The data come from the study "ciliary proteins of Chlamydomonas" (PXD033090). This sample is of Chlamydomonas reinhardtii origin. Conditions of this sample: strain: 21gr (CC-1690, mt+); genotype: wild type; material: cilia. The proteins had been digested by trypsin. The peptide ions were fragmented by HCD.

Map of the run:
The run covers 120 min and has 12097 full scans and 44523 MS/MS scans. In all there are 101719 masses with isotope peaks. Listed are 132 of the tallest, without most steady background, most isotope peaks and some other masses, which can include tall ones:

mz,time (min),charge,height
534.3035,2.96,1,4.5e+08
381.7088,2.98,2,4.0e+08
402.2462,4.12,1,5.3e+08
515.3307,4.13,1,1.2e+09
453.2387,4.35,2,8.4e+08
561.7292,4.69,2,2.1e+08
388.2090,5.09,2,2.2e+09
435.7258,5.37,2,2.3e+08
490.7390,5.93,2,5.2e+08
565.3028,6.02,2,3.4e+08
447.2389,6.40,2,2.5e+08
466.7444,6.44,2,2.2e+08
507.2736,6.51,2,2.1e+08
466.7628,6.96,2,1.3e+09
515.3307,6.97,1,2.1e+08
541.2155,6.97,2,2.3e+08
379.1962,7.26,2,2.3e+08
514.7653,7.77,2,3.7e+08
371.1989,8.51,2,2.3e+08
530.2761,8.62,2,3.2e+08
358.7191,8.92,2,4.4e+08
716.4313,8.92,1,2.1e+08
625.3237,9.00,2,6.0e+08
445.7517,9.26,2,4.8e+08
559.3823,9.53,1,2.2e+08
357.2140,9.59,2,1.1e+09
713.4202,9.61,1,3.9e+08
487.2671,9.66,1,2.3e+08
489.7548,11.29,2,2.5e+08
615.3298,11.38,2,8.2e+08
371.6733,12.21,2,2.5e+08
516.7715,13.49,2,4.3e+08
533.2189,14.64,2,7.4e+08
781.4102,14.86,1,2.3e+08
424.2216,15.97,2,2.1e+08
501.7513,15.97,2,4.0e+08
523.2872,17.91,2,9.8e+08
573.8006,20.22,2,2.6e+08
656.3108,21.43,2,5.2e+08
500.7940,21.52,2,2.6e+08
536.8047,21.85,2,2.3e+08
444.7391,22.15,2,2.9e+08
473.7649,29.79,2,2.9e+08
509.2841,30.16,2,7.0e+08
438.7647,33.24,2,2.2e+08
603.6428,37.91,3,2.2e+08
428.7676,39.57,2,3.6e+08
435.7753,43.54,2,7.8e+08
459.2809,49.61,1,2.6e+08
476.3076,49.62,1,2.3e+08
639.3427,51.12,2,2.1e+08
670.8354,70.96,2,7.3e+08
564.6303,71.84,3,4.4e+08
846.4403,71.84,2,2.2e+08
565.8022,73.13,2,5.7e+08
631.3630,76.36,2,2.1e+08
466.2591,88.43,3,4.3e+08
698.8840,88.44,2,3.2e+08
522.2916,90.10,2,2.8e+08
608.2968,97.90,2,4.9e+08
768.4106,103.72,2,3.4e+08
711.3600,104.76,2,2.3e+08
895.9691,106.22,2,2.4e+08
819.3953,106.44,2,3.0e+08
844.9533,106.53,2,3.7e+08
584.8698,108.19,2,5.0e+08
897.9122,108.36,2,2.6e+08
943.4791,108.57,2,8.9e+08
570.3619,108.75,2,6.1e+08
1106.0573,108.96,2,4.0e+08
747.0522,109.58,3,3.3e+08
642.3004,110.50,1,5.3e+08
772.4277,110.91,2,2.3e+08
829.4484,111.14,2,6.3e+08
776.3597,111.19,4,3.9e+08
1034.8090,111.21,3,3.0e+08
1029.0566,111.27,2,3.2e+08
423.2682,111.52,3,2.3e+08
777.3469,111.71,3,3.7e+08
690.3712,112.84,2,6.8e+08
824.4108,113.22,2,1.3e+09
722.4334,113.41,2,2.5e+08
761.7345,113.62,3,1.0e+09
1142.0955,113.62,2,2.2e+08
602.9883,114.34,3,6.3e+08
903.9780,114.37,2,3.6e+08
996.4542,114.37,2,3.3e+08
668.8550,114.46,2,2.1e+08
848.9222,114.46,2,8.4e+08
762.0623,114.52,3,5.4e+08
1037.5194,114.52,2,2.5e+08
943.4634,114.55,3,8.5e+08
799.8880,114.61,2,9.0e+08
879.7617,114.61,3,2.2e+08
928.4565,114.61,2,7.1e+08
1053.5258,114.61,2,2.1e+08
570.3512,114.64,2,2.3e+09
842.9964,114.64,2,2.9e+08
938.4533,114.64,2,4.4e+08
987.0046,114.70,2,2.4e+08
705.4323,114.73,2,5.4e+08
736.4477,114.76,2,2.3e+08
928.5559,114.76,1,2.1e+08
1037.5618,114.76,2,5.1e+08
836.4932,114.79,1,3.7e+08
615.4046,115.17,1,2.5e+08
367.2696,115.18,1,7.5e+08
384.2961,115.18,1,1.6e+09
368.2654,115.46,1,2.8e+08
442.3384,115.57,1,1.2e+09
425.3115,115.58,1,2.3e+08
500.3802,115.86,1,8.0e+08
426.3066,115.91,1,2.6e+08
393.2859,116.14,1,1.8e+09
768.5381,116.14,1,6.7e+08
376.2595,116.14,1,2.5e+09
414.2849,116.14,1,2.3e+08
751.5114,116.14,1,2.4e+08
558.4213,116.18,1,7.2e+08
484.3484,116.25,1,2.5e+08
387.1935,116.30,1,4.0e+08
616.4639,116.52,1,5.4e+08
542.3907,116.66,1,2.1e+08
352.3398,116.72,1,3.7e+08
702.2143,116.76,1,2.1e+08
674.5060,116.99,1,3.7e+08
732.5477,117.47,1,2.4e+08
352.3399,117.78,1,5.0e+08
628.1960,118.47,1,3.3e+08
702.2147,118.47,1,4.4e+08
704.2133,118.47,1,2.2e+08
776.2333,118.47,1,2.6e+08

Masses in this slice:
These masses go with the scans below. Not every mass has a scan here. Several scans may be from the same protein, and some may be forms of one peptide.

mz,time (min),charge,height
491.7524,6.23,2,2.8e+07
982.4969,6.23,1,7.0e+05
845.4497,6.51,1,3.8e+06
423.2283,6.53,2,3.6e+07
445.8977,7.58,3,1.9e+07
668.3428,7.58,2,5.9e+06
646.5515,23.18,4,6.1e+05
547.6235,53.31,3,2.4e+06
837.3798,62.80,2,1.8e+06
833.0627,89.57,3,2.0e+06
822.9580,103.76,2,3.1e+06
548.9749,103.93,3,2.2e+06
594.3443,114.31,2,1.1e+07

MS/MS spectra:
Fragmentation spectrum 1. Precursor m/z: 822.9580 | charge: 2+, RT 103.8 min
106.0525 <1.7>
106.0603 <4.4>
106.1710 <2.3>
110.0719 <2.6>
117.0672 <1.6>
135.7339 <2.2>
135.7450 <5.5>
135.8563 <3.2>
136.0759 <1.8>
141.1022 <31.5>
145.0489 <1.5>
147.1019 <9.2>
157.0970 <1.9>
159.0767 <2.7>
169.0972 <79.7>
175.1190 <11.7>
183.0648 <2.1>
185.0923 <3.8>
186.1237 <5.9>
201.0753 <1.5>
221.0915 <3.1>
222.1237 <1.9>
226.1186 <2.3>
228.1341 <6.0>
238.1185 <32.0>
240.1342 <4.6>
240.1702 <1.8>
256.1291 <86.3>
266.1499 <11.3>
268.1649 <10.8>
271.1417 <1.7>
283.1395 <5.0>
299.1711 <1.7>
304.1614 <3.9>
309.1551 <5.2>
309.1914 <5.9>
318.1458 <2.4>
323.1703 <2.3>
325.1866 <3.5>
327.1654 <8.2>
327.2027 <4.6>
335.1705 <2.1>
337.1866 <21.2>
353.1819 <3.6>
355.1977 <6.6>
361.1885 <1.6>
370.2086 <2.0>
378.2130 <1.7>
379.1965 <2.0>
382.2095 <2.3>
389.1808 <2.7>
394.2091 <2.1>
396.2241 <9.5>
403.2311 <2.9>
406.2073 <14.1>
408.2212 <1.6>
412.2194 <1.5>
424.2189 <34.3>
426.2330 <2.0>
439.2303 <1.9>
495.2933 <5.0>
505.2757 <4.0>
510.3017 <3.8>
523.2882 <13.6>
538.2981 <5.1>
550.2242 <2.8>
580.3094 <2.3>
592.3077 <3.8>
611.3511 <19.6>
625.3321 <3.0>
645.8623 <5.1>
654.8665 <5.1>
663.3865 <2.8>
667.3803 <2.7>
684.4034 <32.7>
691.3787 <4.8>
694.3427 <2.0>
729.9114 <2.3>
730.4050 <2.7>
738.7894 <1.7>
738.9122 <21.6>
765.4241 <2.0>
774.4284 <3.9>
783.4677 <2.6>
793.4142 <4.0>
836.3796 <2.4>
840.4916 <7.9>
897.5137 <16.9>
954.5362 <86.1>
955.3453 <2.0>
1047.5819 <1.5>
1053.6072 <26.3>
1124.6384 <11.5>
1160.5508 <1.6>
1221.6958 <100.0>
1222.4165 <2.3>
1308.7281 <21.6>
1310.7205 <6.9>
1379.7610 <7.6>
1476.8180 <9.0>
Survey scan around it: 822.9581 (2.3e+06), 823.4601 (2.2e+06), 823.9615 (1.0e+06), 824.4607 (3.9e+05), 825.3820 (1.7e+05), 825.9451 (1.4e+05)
Labelled peaks:
y1 +R	175.1190
y2 +E	304.1614
y3 +V	403.2311
y6 +PAL	684.4034
y7 +V	783.4677
y8 +G	840.4916
y9 +G	897.5137
y10 +G	954.5362
y11 +V	1053.6072
y12 +A	1124.6384
y13 +P	1221.6958
y13^2	611.3511
y14 +S	1308.7281
y14^2	654.8665
y15 +A	1379.7610
y16 +P	1476.8180
y16^2	738.9122
y17^2 +A	774.4284
b2 +PA	169.0972
b3 +P	266.1499
b4 +A	337.1866
b5 +S	424.2189
b7 +PA	592.3077
b8 +V	691.3787
y6-NH3	667.3803
y14-H2O^2	645.8623
y16-H2O^2	729.9114
y16-NH3^2	730.4050
y17-H2O^2	765.4241
b5-H2O	406.2073
a2	141.1022
a4	309.1914
a5	396.2241
a8	663.3865
int VG	157.0970
int AS	159.0767
int SP	185.0923
int AVG	228.1341
int PAS-H2O	238.1185
int APA	240.1342
int PAS	256.1291
int PAV	268.1649
int VGGG	271.1417
int PAVG	325.1866
int APAS	327.1654
int PASP	353.1819
int SPAV	355.1977
int PAVGG	382.2095
int PAVGGG	439.2303
int PASPAV	523.2882
Interpretation: PAPASPAVGGGVPALVER (confidence 0.99)
Source protein: Uncharacterized protein (CHLRE_02g091900v5, A0A2K3E1D8)

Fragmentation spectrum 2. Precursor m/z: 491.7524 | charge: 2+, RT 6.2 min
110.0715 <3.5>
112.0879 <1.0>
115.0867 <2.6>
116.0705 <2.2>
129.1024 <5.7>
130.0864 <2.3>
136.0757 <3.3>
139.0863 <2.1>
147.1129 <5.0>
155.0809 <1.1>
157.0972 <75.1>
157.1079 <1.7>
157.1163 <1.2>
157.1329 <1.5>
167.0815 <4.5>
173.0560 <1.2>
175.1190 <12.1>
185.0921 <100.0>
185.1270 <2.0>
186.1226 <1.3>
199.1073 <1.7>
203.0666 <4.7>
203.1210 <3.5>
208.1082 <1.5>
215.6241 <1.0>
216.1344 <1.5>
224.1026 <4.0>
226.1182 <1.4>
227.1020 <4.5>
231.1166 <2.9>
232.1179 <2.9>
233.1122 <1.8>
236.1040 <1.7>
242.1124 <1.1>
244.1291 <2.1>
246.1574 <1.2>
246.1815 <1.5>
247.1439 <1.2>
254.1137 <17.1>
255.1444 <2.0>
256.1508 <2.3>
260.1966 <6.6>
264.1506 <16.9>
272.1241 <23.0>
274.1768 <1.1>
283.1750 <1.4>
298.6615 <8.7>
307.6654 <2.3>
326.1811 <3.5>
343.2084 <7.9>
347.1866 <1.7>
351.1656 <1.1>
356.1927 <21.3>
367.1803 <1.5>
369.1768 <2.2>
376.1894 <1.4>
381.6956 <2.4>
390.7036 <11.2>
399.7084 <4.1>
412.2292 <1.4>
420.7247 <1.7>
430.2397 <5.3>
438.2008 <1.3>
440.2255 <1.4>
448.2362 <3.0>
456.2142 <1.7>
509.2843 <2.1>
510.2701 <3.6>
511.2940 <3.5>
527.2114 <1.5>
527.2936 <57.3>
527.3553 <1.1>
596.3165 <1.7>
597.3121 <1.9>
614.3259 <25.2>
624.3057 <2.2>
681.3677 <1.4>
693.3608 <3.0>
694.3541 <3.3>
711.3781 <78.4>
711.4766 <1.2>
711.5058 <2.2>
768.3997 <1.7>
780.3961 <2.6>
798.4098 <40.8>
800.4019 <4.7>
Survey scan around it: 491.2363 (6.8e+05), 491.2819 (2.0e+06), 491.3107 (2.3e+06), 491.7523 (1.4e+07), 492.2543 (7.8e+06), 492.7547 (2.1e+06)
Labelled peaks:
y1 +R	175.1190
y2 +A	246.1574
y3 +P	343.2084
y4 +S	430.2397
y5 +P	527.2936
y5^2	264.1506
y6 +S	614.3259
y6^2	307.6654
y7 +P	711.3781
y7^2	356.1927
y8 +S	798.4098
y8^2	399.7084
y9^2 +P	448.2362
b2 +SP	185.0921
b3 +S	272.1241
b4 +P	369.1768
y1-H2O	157.1079
y3-NH3	326.1811
y4-H2O	412.2292
y5-H2O	509.2843
y5-NH3	510.2701
y5-H2O^2	255.1444
y6-H2O	596.3165
y6-H2O^2	298.6615
y7-NH3	694.3541
y7-H2O^2	347.1866
y8-H2O	780.3961
y8-H2O^2	390.7036
b2-H2O	167.0815
b3-H2O	254.1137
b4-H2O	351.1656
b5-H2O	438.2008
a2	157.0972
a3	244.1291
imm R-NH3	112.0879
Interpretation: SPSPSPSPAR (confidence 0.99)
Source protein: Uncharacterized protein (CHLRE_02g091900v5, A0A2K3E1D8)

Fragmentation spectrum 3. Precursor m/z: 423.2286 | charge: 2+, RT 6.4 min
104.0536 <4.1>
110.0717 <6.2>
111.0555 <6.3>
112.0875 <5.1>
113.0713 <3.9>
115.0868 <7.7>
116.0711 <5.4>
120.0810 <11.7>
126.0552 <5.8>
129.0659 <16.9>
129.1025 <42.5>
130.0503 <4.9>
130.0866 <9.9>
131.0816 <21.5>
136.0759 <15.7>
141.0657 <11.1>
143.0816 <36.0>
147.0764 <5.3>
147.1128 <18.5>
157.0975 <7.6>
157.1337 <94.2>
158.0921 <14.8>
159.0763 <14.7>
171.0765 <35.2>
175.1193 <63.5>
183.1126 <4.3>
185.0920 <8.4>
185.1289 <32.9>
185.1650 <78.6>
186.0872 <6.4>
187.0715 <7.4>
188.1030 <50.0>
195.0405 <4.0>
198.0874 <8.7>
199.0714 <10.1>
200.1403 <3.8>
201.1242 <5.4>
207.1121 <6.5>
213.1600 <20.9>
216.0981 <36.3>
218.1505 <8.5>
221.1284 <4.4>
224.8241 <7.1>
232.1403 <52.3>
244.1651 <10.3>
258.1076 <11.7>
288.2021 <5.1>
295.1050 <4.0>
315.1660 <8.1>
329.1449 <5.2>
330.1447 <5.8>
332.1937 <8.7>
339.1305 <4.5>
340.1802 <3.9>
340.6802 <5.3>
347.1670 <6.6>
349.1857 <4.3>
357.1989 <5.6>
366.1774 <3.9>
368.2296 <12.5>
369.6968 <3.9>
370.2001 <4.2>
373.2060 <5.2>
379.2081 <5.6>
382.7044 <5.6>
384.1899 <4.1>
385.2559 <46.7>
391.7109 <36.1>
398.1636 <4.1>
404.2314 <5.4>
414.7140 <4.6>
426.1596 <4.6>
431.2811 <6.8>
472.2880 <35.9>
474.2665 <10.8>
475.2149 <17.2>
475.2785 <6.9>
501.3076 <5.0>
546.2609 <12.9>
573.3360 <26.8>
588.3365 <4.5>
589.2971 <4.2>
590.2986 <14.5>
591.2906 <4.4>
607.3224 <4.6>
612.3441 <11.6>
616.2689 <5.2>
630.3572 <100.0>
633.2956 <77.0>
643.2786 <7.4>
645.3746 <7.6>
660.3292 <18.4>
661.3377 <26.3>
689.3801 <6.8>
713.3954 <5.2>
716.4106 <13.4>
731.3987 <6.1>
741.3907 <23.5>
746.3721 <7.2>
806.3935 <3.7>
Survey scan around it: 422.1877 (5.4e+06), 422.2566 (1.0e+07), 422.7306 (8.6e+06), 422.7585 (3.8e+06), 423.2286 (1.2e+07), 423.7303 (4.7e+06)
Labelled peaks:
y1 +R	175.1193
y2 +L	288.2021
y3 +P	385.2559
y4 +S	472.2880
y5 +T	573.3360
y6 +G	630.3572
y7 +T	731.3987
b2 +NT	216.0981
y1-NH3	158.0921
y3-NH3	368.2296
y6-H2O	612.3441
y7-H2O	713.3954
y7-H2O^2	357.1989
b2-H2O	198.0874
b2-NH3	199.0714
a2	188.1030
precursor-NH3^2	414.7140
imm R-NH3	112.0875
Interpretation: NTGTSPLR (confidence 0.99)
Source protein: Uncharacterized protein (CHLRE_02g091900v5, A0A2K3E1D8)

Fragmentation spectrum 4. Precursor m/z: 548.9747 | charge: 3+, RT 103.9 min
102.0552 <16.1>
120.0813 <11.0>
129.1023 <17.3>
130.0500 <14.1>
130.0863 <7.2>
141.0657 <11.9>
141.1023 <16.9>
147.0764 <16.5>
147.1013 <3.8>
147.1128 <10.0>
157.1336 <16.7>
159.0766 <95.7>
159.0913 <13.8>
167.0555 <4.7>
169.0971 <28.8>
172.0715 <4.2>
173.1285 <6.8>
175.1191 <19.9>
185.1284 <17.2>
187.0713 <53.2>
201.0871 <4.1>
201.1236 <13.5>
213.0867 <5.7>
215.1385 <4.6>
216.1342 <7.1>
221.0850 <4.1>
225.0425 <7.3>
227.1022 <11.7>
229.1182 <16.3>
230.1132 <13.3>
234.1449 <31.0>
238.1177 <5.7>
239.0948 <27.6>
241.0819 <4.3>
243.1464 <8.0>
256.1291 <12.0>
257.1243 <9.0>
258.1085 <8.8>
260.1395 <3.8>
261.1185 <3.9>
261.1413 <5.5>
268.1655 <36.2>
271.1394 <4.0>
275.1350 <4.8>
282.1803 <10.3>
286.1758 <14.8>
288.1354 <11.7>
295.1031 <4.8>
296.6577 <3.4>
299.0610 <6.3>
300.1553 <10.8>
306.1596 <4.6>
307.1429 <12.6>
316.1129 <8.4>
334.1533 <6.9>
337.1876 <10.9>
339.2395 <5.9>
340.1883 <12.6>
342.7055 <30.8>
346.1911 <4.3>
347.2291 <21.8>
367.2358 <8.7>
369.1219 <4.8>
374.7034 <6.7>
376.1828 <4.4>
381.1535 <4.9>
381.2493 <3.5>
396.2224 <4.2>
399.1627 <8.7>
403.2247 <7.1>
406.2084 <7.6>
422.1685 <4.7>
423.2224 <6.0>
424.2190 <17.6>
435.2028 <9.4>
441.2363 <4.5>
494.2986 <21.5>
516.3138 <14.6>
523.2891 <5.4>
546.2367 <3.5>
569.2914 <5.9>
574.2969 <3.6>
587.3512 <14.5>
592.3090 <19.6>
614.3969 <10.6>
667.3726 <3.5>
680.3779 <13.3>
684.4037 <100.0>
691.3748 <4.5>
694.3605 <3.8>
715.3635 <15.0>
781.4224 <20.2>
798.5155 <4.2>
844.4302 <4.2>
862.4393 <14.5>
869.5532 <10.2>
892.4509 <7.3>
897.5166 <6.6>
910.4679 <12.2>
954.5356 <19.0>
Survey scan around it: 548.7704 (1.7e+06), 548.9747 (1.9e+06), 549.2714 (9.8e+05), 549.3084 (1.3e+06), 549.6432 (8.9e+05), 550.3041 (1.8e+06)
Same neutral mass as scan 1, at another charge and at about the same time. Shared peaks include that scan's b4, b5, b7, b8, y1, y6, y9 and y10.
Labelled peaks:
y1 +R	175.1191
y4 +LVE	516.3138
y5 +A	587.3512
y6 +P	684.4037
y6^2	342.7055
y9 +GGV	897.5166
y10 +G	954.5356
b2 +PA	169.0971
b4 +PA	337.1876
b5 +S	424.2190
b7 +PA	592.3090
b8 +V	691.3748
b11 +GGG	862.4393
y6-NH3	667.3726
b5-H2O	406.2084
b7-H2O	574.2969
b11-H2O	844.4302
a2	141.1023
a5	396.2224
int GGG	172.0715
int PAS-H2O	238.1177
int PAS	256.1291
int PAV	268.1655
int VGGG	271.1394
int PAL	282.1803
int VPAL	381.2493
int PASPAV	523.2891
imm E	102.0552
Interpretation: PAPASPAVGGGVPALVER (confidence 0.99)
Source protein: Uncharacterized protein (CHLRE_02g091900v5, A0A2K3E1D8)

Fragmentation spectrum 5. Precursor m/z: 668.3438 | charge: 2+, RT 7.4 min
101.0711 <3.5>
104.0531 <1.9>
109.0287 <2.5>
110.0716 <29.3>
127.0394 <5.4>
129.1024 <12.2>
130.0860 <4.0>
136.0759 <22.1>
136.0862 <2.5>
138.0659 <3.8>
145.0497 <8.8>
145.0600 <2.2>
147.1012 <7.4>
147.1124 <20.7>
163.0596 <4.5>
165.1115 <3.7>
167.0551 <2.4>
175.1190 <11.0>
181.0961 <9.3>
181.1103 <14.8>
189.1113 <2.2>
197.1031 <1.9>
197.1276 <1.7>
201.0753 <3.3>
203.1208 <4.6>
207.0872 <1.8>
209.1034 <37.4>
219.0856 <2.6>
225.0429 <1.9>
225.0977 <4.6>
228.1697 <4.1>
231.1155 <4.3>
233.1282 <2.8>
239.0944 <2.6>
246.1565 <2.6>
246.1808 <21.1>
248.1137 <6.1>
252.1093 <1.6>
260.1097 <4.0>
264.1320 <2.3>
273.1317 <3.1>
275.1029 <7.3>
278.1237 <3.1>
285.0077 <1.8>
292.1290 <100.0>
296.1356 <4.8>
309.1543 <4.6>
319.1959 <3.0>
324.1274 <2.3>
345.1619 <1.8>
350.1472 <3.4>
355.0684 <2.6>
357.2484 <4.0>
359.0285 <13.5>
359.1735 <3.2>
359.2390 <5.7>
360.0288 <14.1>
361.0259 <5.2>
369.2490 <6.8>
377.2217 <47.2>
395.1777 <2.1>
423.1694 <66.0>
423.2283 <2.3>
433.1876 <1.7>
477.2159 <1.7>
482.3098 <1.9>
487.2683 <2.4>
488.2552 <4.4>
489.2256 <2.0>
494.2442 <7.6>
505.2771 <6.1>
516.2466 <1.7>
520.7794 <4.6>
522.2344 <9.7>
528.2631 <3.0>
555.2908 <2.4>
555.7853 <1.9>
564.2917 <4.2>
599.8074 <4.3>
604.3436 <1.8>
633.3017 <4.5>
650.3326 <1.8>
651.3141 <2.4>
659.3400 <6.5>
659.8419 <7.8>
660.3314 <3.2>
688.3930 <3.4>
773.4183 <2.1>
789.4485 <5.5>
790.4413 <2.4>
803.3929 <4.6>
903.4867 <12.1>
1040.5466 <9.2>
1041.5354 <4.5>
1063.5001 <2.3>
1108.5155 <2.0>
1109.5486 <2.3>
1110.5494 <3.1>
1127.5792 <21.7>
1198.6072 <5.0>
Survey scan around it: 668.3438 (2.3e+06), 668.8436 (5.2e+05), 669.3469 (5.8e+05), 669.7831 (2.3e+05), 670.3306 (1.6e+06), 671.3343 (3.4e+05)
Labelled peaks:
y1 +R	175.1190
y3 +AI	359.2390
y6 +SLE	688.3930
y7 +T	789.4485
y8 +N	903.4867
y9 +H	1040.5466
y9^2	520.7794
y10 +S	1127.5792
y10^2	564.2917
y11 +A	1198.6072
y11^2	599.8074
b2 +HA	209.1034
b3 +S	296.1356
b4 +H	433.1876
b9^2	489.2256
y10-NH3	1110.5494
y10-H2O^2	555.2908
y10-NH3^2	555.7853
b3-H2O	278.1237
a2	181.1103
precursor-H2O^2	659.3400
imm H	110.0716
precursor-H2O^2 M+1	659.8419
Interpretation: HASHNTSLEAIR (confidence 0.99)
Source protein: Uncharacterized protein (CHLRE_02g091900v5, A0A2K3E1D8)

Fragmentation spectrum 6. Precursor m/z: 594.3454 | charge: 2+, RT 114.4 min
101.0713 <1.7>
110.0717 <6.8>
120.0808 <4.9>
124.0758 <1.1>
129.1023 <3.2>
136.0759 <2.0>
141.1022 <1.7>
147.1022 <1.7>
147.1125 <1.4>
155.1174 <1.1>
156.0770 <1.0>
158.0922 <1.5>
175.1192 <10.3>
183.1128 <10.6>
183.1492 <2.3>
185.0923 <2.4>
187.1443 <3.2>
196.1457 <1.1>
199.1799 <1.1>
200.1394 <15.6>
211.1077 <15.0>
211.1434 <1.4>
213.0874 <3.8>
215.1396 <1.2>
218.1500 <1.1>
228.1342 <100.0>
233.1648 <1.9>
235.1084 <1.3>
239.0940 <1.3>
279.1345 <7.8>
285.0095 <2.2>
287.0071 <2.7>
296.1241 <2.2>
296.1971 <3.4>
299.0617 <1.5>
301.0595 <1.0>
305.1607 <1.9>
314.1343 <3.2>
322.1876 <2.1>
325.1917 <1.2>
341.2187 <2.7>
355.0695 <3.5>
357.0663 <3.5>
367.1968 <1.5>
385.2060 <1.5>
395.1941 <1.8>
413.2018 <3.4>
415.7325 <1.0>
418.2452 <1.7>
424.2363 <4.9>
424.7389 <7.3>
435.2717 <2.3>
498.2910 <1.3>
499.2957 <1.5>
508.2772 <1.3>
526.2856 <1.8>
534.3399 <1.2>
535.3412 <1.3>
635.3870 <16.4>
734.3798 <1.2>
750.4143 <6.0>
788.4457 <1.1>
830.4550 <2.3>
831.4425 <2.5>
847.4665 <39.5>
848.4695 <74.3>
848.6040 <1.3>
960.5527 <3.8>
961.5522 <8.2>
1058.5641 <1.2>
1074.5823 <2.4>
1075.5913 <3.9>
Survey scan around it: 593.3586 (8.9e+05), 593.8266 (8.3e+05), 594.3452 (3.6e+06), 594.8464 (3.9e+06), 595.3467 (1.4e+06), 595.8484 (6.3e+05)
Labelled peaks:
y1 +R	175.1192
y2 +F	322.1876
y3 +L	435.2717
y4 +V	534.3399
y5 +T	635.3870
y6 +D	750.4143
y7 +P	847.4665
y7^2	424.2363
y8 +I	960.5527
b2 +IN	228.1342
b3 +I	341.2187
y1-NH3	158.0922
y2-NH3	305.1607
y3-NH3	418.2452
y6-NH3^2	367.1968
b2-NH3	211.1077
a2	200.1394
int IP-CO	183.1492
int PD-CO	185.0923
int IP	211.1434
int PD	213.0874
int PDT-H2O	296.1241
int PDT	314.1343
int PDTV	413.2018
int PDTVL	526.2856
imm F	120.0808
Interpretation: INIPDTVLFR (confidence 0.99)
Source protein: Uncharacterized protein (CHLRE_02g091900v5, A0A2K3E1D8)

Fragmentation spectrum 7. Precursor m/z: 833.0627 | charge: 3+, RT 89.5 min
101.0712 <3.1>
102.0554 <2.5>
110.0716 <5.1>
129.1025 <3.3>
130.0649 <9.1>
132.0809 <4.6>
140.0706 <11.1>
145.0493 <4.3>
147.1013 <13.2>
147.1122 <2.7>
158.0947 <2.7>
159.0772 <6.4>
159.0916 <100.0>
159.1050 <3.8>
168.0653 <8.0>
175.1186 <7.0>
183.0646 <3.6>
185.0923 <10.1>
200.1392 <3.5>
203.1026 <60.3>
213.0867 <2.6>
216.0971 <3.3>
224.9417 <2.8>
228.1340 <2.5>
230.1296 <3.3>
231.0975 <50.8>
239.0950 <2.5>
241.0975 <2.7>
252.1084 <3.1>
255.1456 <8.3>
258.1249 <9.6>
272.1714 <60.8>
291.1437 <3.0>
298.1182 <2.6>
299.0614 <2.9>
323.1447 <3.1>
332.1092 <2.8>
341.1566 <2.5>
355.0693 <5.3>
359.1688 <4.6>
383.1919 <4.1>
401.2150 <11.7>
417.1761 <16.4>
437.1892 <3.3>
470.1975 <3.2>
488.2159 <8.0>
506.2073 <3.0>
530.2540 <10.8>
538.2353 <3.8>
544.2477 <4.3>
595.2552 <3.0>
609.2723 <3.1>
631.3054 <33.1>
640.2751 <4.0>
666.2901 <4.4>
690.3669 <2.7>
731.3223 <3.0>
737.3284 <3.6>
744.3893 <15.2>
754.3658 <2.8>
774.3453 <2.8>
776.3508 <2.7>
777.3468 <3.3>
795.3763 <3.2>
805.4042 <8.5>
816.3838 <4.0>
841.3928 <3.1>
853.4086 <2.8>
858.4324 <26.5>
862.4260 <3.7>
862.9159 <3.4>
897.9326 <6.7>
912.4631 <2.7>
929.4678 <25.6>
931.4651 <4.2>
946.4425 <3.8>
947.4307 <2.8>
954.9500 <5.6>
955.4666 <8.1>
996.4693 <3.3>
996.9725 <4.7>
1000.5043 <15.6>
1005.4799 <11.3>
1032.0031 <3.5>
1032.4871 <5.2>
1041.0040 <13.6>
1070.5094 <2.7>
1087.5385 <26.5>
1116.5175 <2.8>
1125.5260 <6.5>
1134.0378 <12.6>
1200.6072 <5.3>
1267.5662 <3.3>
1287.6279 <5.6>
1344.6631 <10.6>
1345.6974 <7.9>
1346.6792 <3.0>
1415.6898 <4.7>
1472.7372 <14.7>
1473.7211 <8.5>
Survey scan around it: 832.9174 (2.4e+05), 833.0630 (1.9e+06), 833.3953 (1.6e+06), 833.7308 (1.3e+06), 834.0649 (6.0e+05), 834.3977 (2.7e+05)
Labelled peaks:
y1 +R	175.1186
y2 +P	272.1714
y3 +E	401.2150
y4 +E	530.2540
y5 +T	631.3054
y6 +L	744.3893
y7 +N	858.4324
y8 +A	929.4678
y9 +A	1000.5043
y10 +S	1087.5385
y11 +L	1200.6072
y13 +GS	1344.6631
y14 +A	1415.6898
y15 +G	1472.7372
y16^2 +H	805.4042
y18^2 +GG	862.4260
y19^2 +A	897.9326
y20^2 +N	954.9500
y21^2 +T	1005.4799
y22^2 +A	1041.0040
y23^2 +W	1134.0378
b2 +TE	231.0975
b3 +W	417.1761
b4 +A	488.2159
b7 +TNA	774.3453
y1-NH3	158.0947
y2-NH3	255.1456
y7-NH3	841.3928
y10-NH3	1070.5094
y18-H2O^2	853.4086
y20-NH3^2	946.4425
y21-H2O^2	996.4693
y21-NH3^2	996.9725
y22-H2O^2	1032.0031
y22-NH3^2	1032.4871
y23-NH3^2	1125.5260
b2-H2O	213.0867
b4-H2O	470.1975
b14-H2O^2	640.2751
b17-NH3^2	776.3508
a2	203.1026
int SA	159.0772
int NL-CO	200.1392
int TN	216.0971
int NL	228.1340
int WA-CO	230.1296
int GGH	252.1084
int WA	258.1249
int AGGH	323.1447
int WAT	359.1688
imm E	102.0554
imm H	110.0716
imm W	159.0916
Interpretation: TEWATNAGGHGAGSLSAANLTEEPR (confidence 0.99)
Source protein: Uncharacterized protein (CHLRE_02g091900v5, A0A2K3E1D8)

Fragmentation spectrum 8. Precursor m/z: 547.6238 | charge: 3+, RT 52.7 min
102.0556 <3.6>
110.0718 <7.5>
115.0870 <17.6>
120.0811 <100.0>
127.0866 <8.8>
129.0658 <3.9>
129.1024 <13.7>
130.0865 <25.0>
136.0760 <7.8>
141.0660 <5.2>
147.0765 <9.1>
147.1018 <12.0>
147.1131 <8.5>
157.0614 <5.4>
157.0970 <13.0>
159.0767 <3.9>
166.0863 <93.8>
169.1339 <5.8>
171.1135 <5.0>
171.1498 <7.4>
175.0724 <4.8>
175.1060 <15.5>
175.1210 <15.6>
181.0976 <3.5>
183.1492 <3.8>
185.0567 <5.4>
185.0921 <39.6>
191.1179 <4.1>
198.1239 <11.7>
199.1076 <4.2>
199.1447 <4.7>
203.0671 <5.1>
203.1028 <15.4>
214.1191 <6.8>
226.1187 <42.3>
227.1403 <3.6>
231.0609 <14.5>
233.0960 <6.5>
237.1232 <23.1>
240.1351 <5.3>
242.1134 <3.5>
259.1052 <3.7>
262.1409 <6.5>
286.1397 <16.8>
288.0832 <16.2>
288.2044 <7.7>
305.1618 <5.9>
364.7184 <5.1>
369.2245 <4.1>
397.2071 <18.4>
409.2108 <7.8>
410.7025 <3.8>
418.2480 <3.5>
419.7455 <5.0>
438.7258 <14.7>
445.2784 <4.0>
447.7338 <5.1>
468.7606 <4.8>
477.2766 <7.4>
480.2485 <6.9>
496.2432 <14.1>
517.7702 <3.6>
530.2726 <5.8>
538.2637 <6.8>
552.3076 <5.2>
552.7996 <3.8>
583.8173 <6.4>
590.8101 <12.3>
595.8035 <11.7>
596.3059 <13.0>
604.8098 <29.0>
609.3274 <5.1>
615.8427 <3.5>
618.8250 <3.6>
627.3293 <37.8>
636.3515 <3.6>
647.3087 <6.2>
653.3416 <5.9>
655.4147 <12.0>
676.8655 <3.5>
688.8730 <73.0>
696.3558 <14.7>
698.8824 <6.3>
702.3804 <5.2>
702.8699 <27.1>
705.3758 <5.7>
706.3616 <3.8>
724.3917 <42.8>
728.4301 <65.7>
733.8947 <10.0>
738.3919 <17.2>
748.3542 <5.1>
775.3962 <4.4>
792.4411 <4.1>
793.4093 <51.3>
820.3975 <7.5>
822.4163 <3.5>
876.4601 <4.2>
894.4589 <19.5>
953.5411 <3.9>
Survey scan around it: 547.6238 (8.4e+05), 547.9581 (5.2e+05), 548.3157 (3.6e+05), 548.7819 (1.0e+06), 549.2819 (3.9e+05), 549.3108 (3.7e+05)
Labelled peaks:
y1 +F	166.0863
y2 +A	237.1232
y15^2	733.8947
b2 +SS	175.0724
b6	530.2726
b7 +P	627.3293
b11^2	517.7702
b13^2 +SS	604.8098
b14^2 +P	653.3416
b15^2 +V	702.8699
b16^2 +A	738.3919
b2-H2O	157.0614
b7-H2O^2	305.1618
b8-H2O	706.3616
b13-H2O^2	595.8035
b13-NH3^2	596.3059
a2	147.0765
int PGS	242.1134
imm F	120.0811
Interpretation: SSAGARPPRPGSSPVAF (confidence 0.99)
Source protein: Uncharacterized protein (CHLRE_02g091900v5, A0A2K3E1D8)

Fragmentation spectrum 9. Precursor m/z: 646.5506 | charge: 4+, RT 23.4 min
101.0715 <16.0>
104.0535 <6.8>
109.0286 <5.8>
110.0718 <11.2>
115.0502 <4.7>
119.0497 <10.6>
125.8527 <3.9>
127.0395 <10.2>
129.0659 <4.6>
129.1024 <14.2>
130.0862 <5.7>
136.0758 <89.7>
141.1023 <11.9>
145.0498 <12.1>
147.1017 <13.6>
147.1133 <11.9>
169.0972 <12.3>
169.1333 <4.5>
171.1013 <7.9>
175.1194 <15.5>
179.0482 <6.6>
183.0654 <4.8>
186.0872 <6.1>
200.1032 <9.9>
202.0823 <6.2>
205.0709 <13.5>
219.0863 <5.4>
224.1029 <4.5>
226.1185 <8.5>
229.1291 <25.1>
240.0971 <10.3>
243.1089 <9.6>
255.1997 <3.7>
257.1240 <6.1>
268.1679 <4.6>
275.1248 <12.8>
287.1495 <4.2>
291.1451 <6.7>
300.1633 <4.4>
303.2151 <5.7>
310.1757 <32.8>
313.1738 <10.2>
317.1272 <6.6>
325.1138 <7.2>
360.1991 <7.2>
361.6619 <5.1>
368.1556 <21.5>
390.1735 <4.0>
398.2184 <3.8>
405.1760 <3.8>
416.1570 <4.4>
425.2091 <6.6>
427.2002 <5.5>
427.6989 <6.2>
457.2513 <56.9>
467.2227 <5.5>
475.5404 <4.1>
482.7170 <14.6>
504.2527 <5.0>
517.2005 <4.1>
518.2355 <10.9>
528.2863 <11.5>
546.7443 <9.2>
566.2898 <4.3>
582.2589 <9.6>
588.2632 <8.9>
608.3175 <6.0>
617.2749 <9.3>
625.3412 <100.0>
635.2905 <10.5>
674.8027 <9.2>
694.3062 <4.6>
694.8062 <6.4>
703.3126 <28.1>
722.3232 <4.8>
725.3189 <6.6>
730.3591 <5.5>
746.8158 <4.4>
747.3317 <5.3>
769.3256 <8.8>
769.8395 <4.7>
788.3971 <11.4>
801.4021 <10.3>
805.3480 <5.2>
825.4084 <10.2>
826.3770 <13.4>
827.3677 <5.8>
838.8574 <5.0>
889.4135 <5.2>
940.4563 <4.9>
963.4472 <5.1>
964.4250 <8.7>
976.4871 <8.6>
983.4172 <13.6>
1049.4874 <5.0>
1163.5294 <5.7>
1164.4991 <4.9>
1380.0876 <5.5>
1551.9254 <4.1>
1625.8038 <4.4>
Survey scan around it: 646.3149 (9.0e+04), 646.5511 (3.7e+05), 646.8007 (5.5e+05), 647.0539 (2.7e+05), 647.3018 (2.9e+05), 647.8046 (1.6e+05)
Labelled peaks:
y1 +R	175.1194
y4 +GAG	360.1991
y5 +P	457.2513
y5^2	229.1291
y6 +A	528.2863
y7 +P	625.3412
y7^2	313.1738
y8 +Y	788.3971
y10 +ST	976.4871
b2 +HH	275.1248
b6	635.2905
b7 +S	722.3232
b7^2	361.6619
b8^2 +G	390.1735
b10 +GQ	964.4250
b10^2	482.7170
b11^2 +A	518.2355
b12^2 +G	546.7443
b13 +A	1163.5294
b13^2	582.2589
b15^2 +QG	674.8027
b16^2 +G	703.3126
y7-NH3	608.3175
b6-H2O	617.2749
b16-H2O^2	694.3062
b16-NH3^2	694.8062
b19-H2O^2	838.8574
int GG	115.0502
int AG	129.0659
int PA-CO	141.1023
int PA	169.0972
int GQ	186.0872
int QA	200.1032
int SGG	202.0823
int APG	226.1185
int GGQ	243.1089
int GQA	257.1240
int GGMA	317.1272
imm Q	101.0715
imm M	104.0535
imm H	110.0718
imm Y	136.0758
Interpretation: HHSSSVSGGQAGAQGGMASTYPAPGAGR (confidence 0.99)
Source protein: Uncharacterized protein (CHLRE_02g091900v5, A0A2K3E1D8)

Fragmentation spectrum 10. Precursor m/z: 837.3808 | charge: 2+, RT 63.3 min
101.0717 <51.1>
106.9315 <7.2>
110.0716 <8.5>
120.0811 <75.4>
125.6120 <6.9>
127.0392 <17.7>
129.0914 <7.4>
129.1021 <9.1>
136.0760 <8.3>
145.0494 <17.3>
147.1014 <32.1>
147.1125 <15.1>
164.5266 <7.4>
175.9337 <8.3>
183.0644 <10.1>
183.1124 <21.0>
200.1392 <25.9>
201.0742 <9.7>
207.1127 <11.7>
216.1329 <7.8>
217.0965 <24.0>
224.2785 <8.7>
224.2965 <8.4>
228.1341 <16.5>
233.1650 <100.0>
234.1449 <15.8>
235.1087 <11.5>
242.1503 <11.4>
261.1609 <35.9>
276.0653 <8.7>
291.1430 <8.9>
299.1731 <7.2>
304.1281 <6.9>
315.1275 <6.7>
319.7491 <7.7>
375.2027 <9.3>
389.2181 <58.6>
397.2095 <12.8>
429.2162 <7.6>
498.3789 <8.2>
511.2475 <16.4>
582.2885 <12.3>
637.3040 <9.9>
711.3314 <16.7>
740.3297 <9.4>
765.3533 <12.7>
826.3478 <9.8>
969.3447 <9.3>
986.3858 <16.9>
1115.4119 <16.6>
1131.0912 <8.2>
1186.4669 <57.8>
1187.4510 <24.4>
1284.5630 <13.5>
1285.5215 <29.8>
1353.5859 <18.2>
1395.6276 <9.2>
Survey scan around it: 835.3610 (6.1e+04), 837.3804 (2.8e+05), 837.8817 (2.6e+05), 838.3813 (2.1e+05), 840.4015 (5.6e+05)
Labelled peaks:
y1 +K	147.1125
y2 +S	234.1449
y3 +Y	397.2095
y4 +N	511.2475
y5 +A	582.2885
y6 +E	711.3314
y7 +D	826.3478
y8 +C[Carbamidomethyl]	986.3858
y10 +AE	1186.4669
y11 +V	1285.5215
b2 +FI	261.1609
b3 +Q	389.2181
y1-H2O	129.1021
y2-H2O	216.1329
a2	233.1650
int QV-CO	200.1392
int QV	228.1341
int IQ	242.1503
int C[Carbamidomethyl]D	276.0653
int QVA	299.1731
int EAN	315.1275
imm Q	101.0717
imm F	120.0811
imm Y	136.0760
Interpretation: FIQVAEC[Carbamidomethyl]DEANYSK (confidence 0.99)
Source protein: Uncharacterized protein (CHLRE_02g091900v5, A0A2K3E1D8)

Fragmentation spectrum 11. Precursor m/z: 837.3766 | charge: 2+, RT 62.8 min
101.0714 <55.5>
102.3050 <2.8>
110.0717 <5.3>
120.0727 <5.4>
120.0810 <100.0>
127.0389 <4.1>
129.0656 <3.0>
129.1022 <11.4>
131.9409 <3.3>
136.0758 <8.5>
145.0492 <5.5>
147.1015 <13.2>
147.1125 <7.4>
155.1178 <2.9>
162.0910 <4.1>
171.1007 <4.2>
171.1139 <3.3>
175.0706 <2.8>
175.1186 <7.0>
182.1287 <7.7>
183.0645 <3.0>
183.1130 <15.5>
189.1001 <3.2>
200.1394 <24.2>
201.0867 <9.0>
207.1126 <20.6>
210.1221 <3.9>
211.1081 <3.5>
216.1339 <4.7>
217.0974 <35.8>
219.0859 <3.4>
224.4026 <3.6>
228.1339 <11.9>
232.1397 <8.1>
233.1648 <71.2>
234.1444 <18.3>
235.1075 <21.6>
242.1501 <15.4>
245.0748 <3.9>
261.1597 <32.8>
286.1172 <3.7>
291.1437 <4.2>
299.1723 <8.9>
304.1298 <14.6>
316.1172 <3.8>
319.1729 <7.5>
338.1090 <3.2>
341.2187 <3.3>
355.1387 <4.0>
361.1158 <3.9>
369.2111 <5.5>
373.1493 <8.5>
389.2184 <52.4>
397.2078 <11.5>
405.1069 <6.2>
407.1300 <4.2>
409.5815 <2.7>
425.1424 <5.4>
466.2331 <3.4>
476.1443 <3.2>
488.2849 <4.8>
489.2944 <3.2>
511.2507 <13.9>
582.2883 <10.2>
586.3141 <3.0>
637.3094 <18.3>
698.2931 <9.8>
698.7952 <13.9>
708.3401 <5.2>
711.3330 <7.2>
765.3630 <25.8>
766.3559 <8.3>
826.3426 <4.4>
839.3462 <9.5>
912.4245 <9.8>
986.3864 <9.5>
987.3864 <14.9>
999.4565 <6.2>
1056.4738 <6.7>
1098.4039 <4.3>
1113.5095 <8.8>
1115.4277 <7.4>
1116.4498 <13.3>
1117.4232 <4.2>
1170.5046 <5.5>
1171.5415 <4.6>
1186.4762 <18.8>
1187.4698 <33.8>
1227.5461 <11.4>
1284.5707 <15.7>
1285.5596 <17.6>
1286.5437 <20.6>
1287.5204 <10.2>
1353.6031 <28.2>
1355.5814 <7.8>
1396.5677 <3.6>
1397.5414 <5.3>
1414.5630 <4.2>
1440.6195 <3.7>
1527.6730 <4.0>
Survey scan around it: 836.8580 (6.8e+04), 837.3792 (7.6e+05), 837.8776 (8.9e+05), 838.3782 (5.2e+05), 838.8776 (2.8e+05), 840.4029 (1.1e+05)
The same precursor as scan 10. Recurring here: that scan's y1, y2, y3, y4, y5, y6, y8 and y10.
Labelled peaks:
y1 +K	147.1125
y2 +S	234.1444
y3 +Y	397.2078
y4 +N	511.2507
y5 +A	582.2883
y6 +E	711.3330
y8 +C[Carbamidomethyl]D	986.3864
y9 +E	1115.4277
y10 +A	1186.4762
b2 +FI	261.1597
b3 +Q	389.2184
b4 +V	488.2849
b12	1440.6195
y1-H2O	129.1022
y2-H2O	216.1339
y9-NH3	1098.4039
y12-NH3	1396.5677
y12-H2O^2	698.2931
a2	233.1648
int QVA	299.1723
int IQV	341.2187
int AEC[Carbamidomethyl]	361.1158
int EC[Carbamidomethyl]D	405.1069
int AEC[Carbamidomethyl]D	476.1443
imm Q	101.0714
imm F	120.0810
imm Y	136.0758
y12-H2O^2 M+1	698.7952
Interpretation: FIQVAEC[Carbamidomethyl]DEANYSK (confidence 0.99)
Source protein: Uncharacterized protein (CHLRE_02g091900v5, A0A2K3E1D8)

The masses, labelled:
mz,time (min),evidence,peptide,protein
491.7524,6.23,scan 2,SPSPSPSPAR,Uncharacterized protein (A0A2K3E1D8)
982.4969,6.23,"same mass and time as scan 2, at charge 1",SPSPSPSPAR,Uncharacterized protein (A0A2K3E1D8)
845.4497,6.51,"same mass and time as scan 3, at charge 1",NTGTSPLR,Uncharacterized protein (A0A2K3E1D8)
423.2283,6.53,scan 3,NTGTSPLR,Uncharacterized protein (A0A2K3E1D8)
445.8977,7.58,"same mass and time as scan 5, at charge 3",HASHNTSLEAIR,Uncharacterized protein (A0A2K3E1D8)
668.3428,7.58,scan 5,HASHNTSLEAIR,Uncharacterized protein (A0A2K3E1D8)
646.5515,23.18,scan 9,HHSSSVSGGQAGAQGGMASTYPAPGAGR,Uncharacterized protein (A0A2K3E1D8)
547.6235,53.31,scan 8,SSAGARPPRPGSSPVAF,Uncharacterized protein (A0A2K3E1D8)
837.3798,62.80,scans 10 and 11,FIQVAEC[Carbamidomethyl]DEANYSK,Uncharacterized protein (A0A2K3E1D8)
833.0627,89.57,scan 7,TEWATNAGGHGAGSLSAANLTEEPR,Uncharacterized protein (A0A2K3E1D8)
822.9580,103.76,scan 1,PAPASPAVGGGVPALVER,Uncharacterized protein (A0A2K3E1D8)
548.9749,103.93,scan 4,PAPASPAVGGGVPALVER,Uncharacterized protein (A0A2K3E1D8)
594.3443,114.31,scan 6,INIPDTVLFR,Uncharacterized protein (A0A2K3E1D8)

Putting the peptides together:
- Scans 1, 2, 3, 4, 5, 6, 7, 8, 9, 10 and 11: 9 peptides of Uncharacterized protein (CHLRE_02g091900v5, A0A2K3E1D8). These scans cover residues 27-36, 55-66, 69-82, 260-284, 541-568, 574-608, 611-618 and 641-650 of its 1109 residues.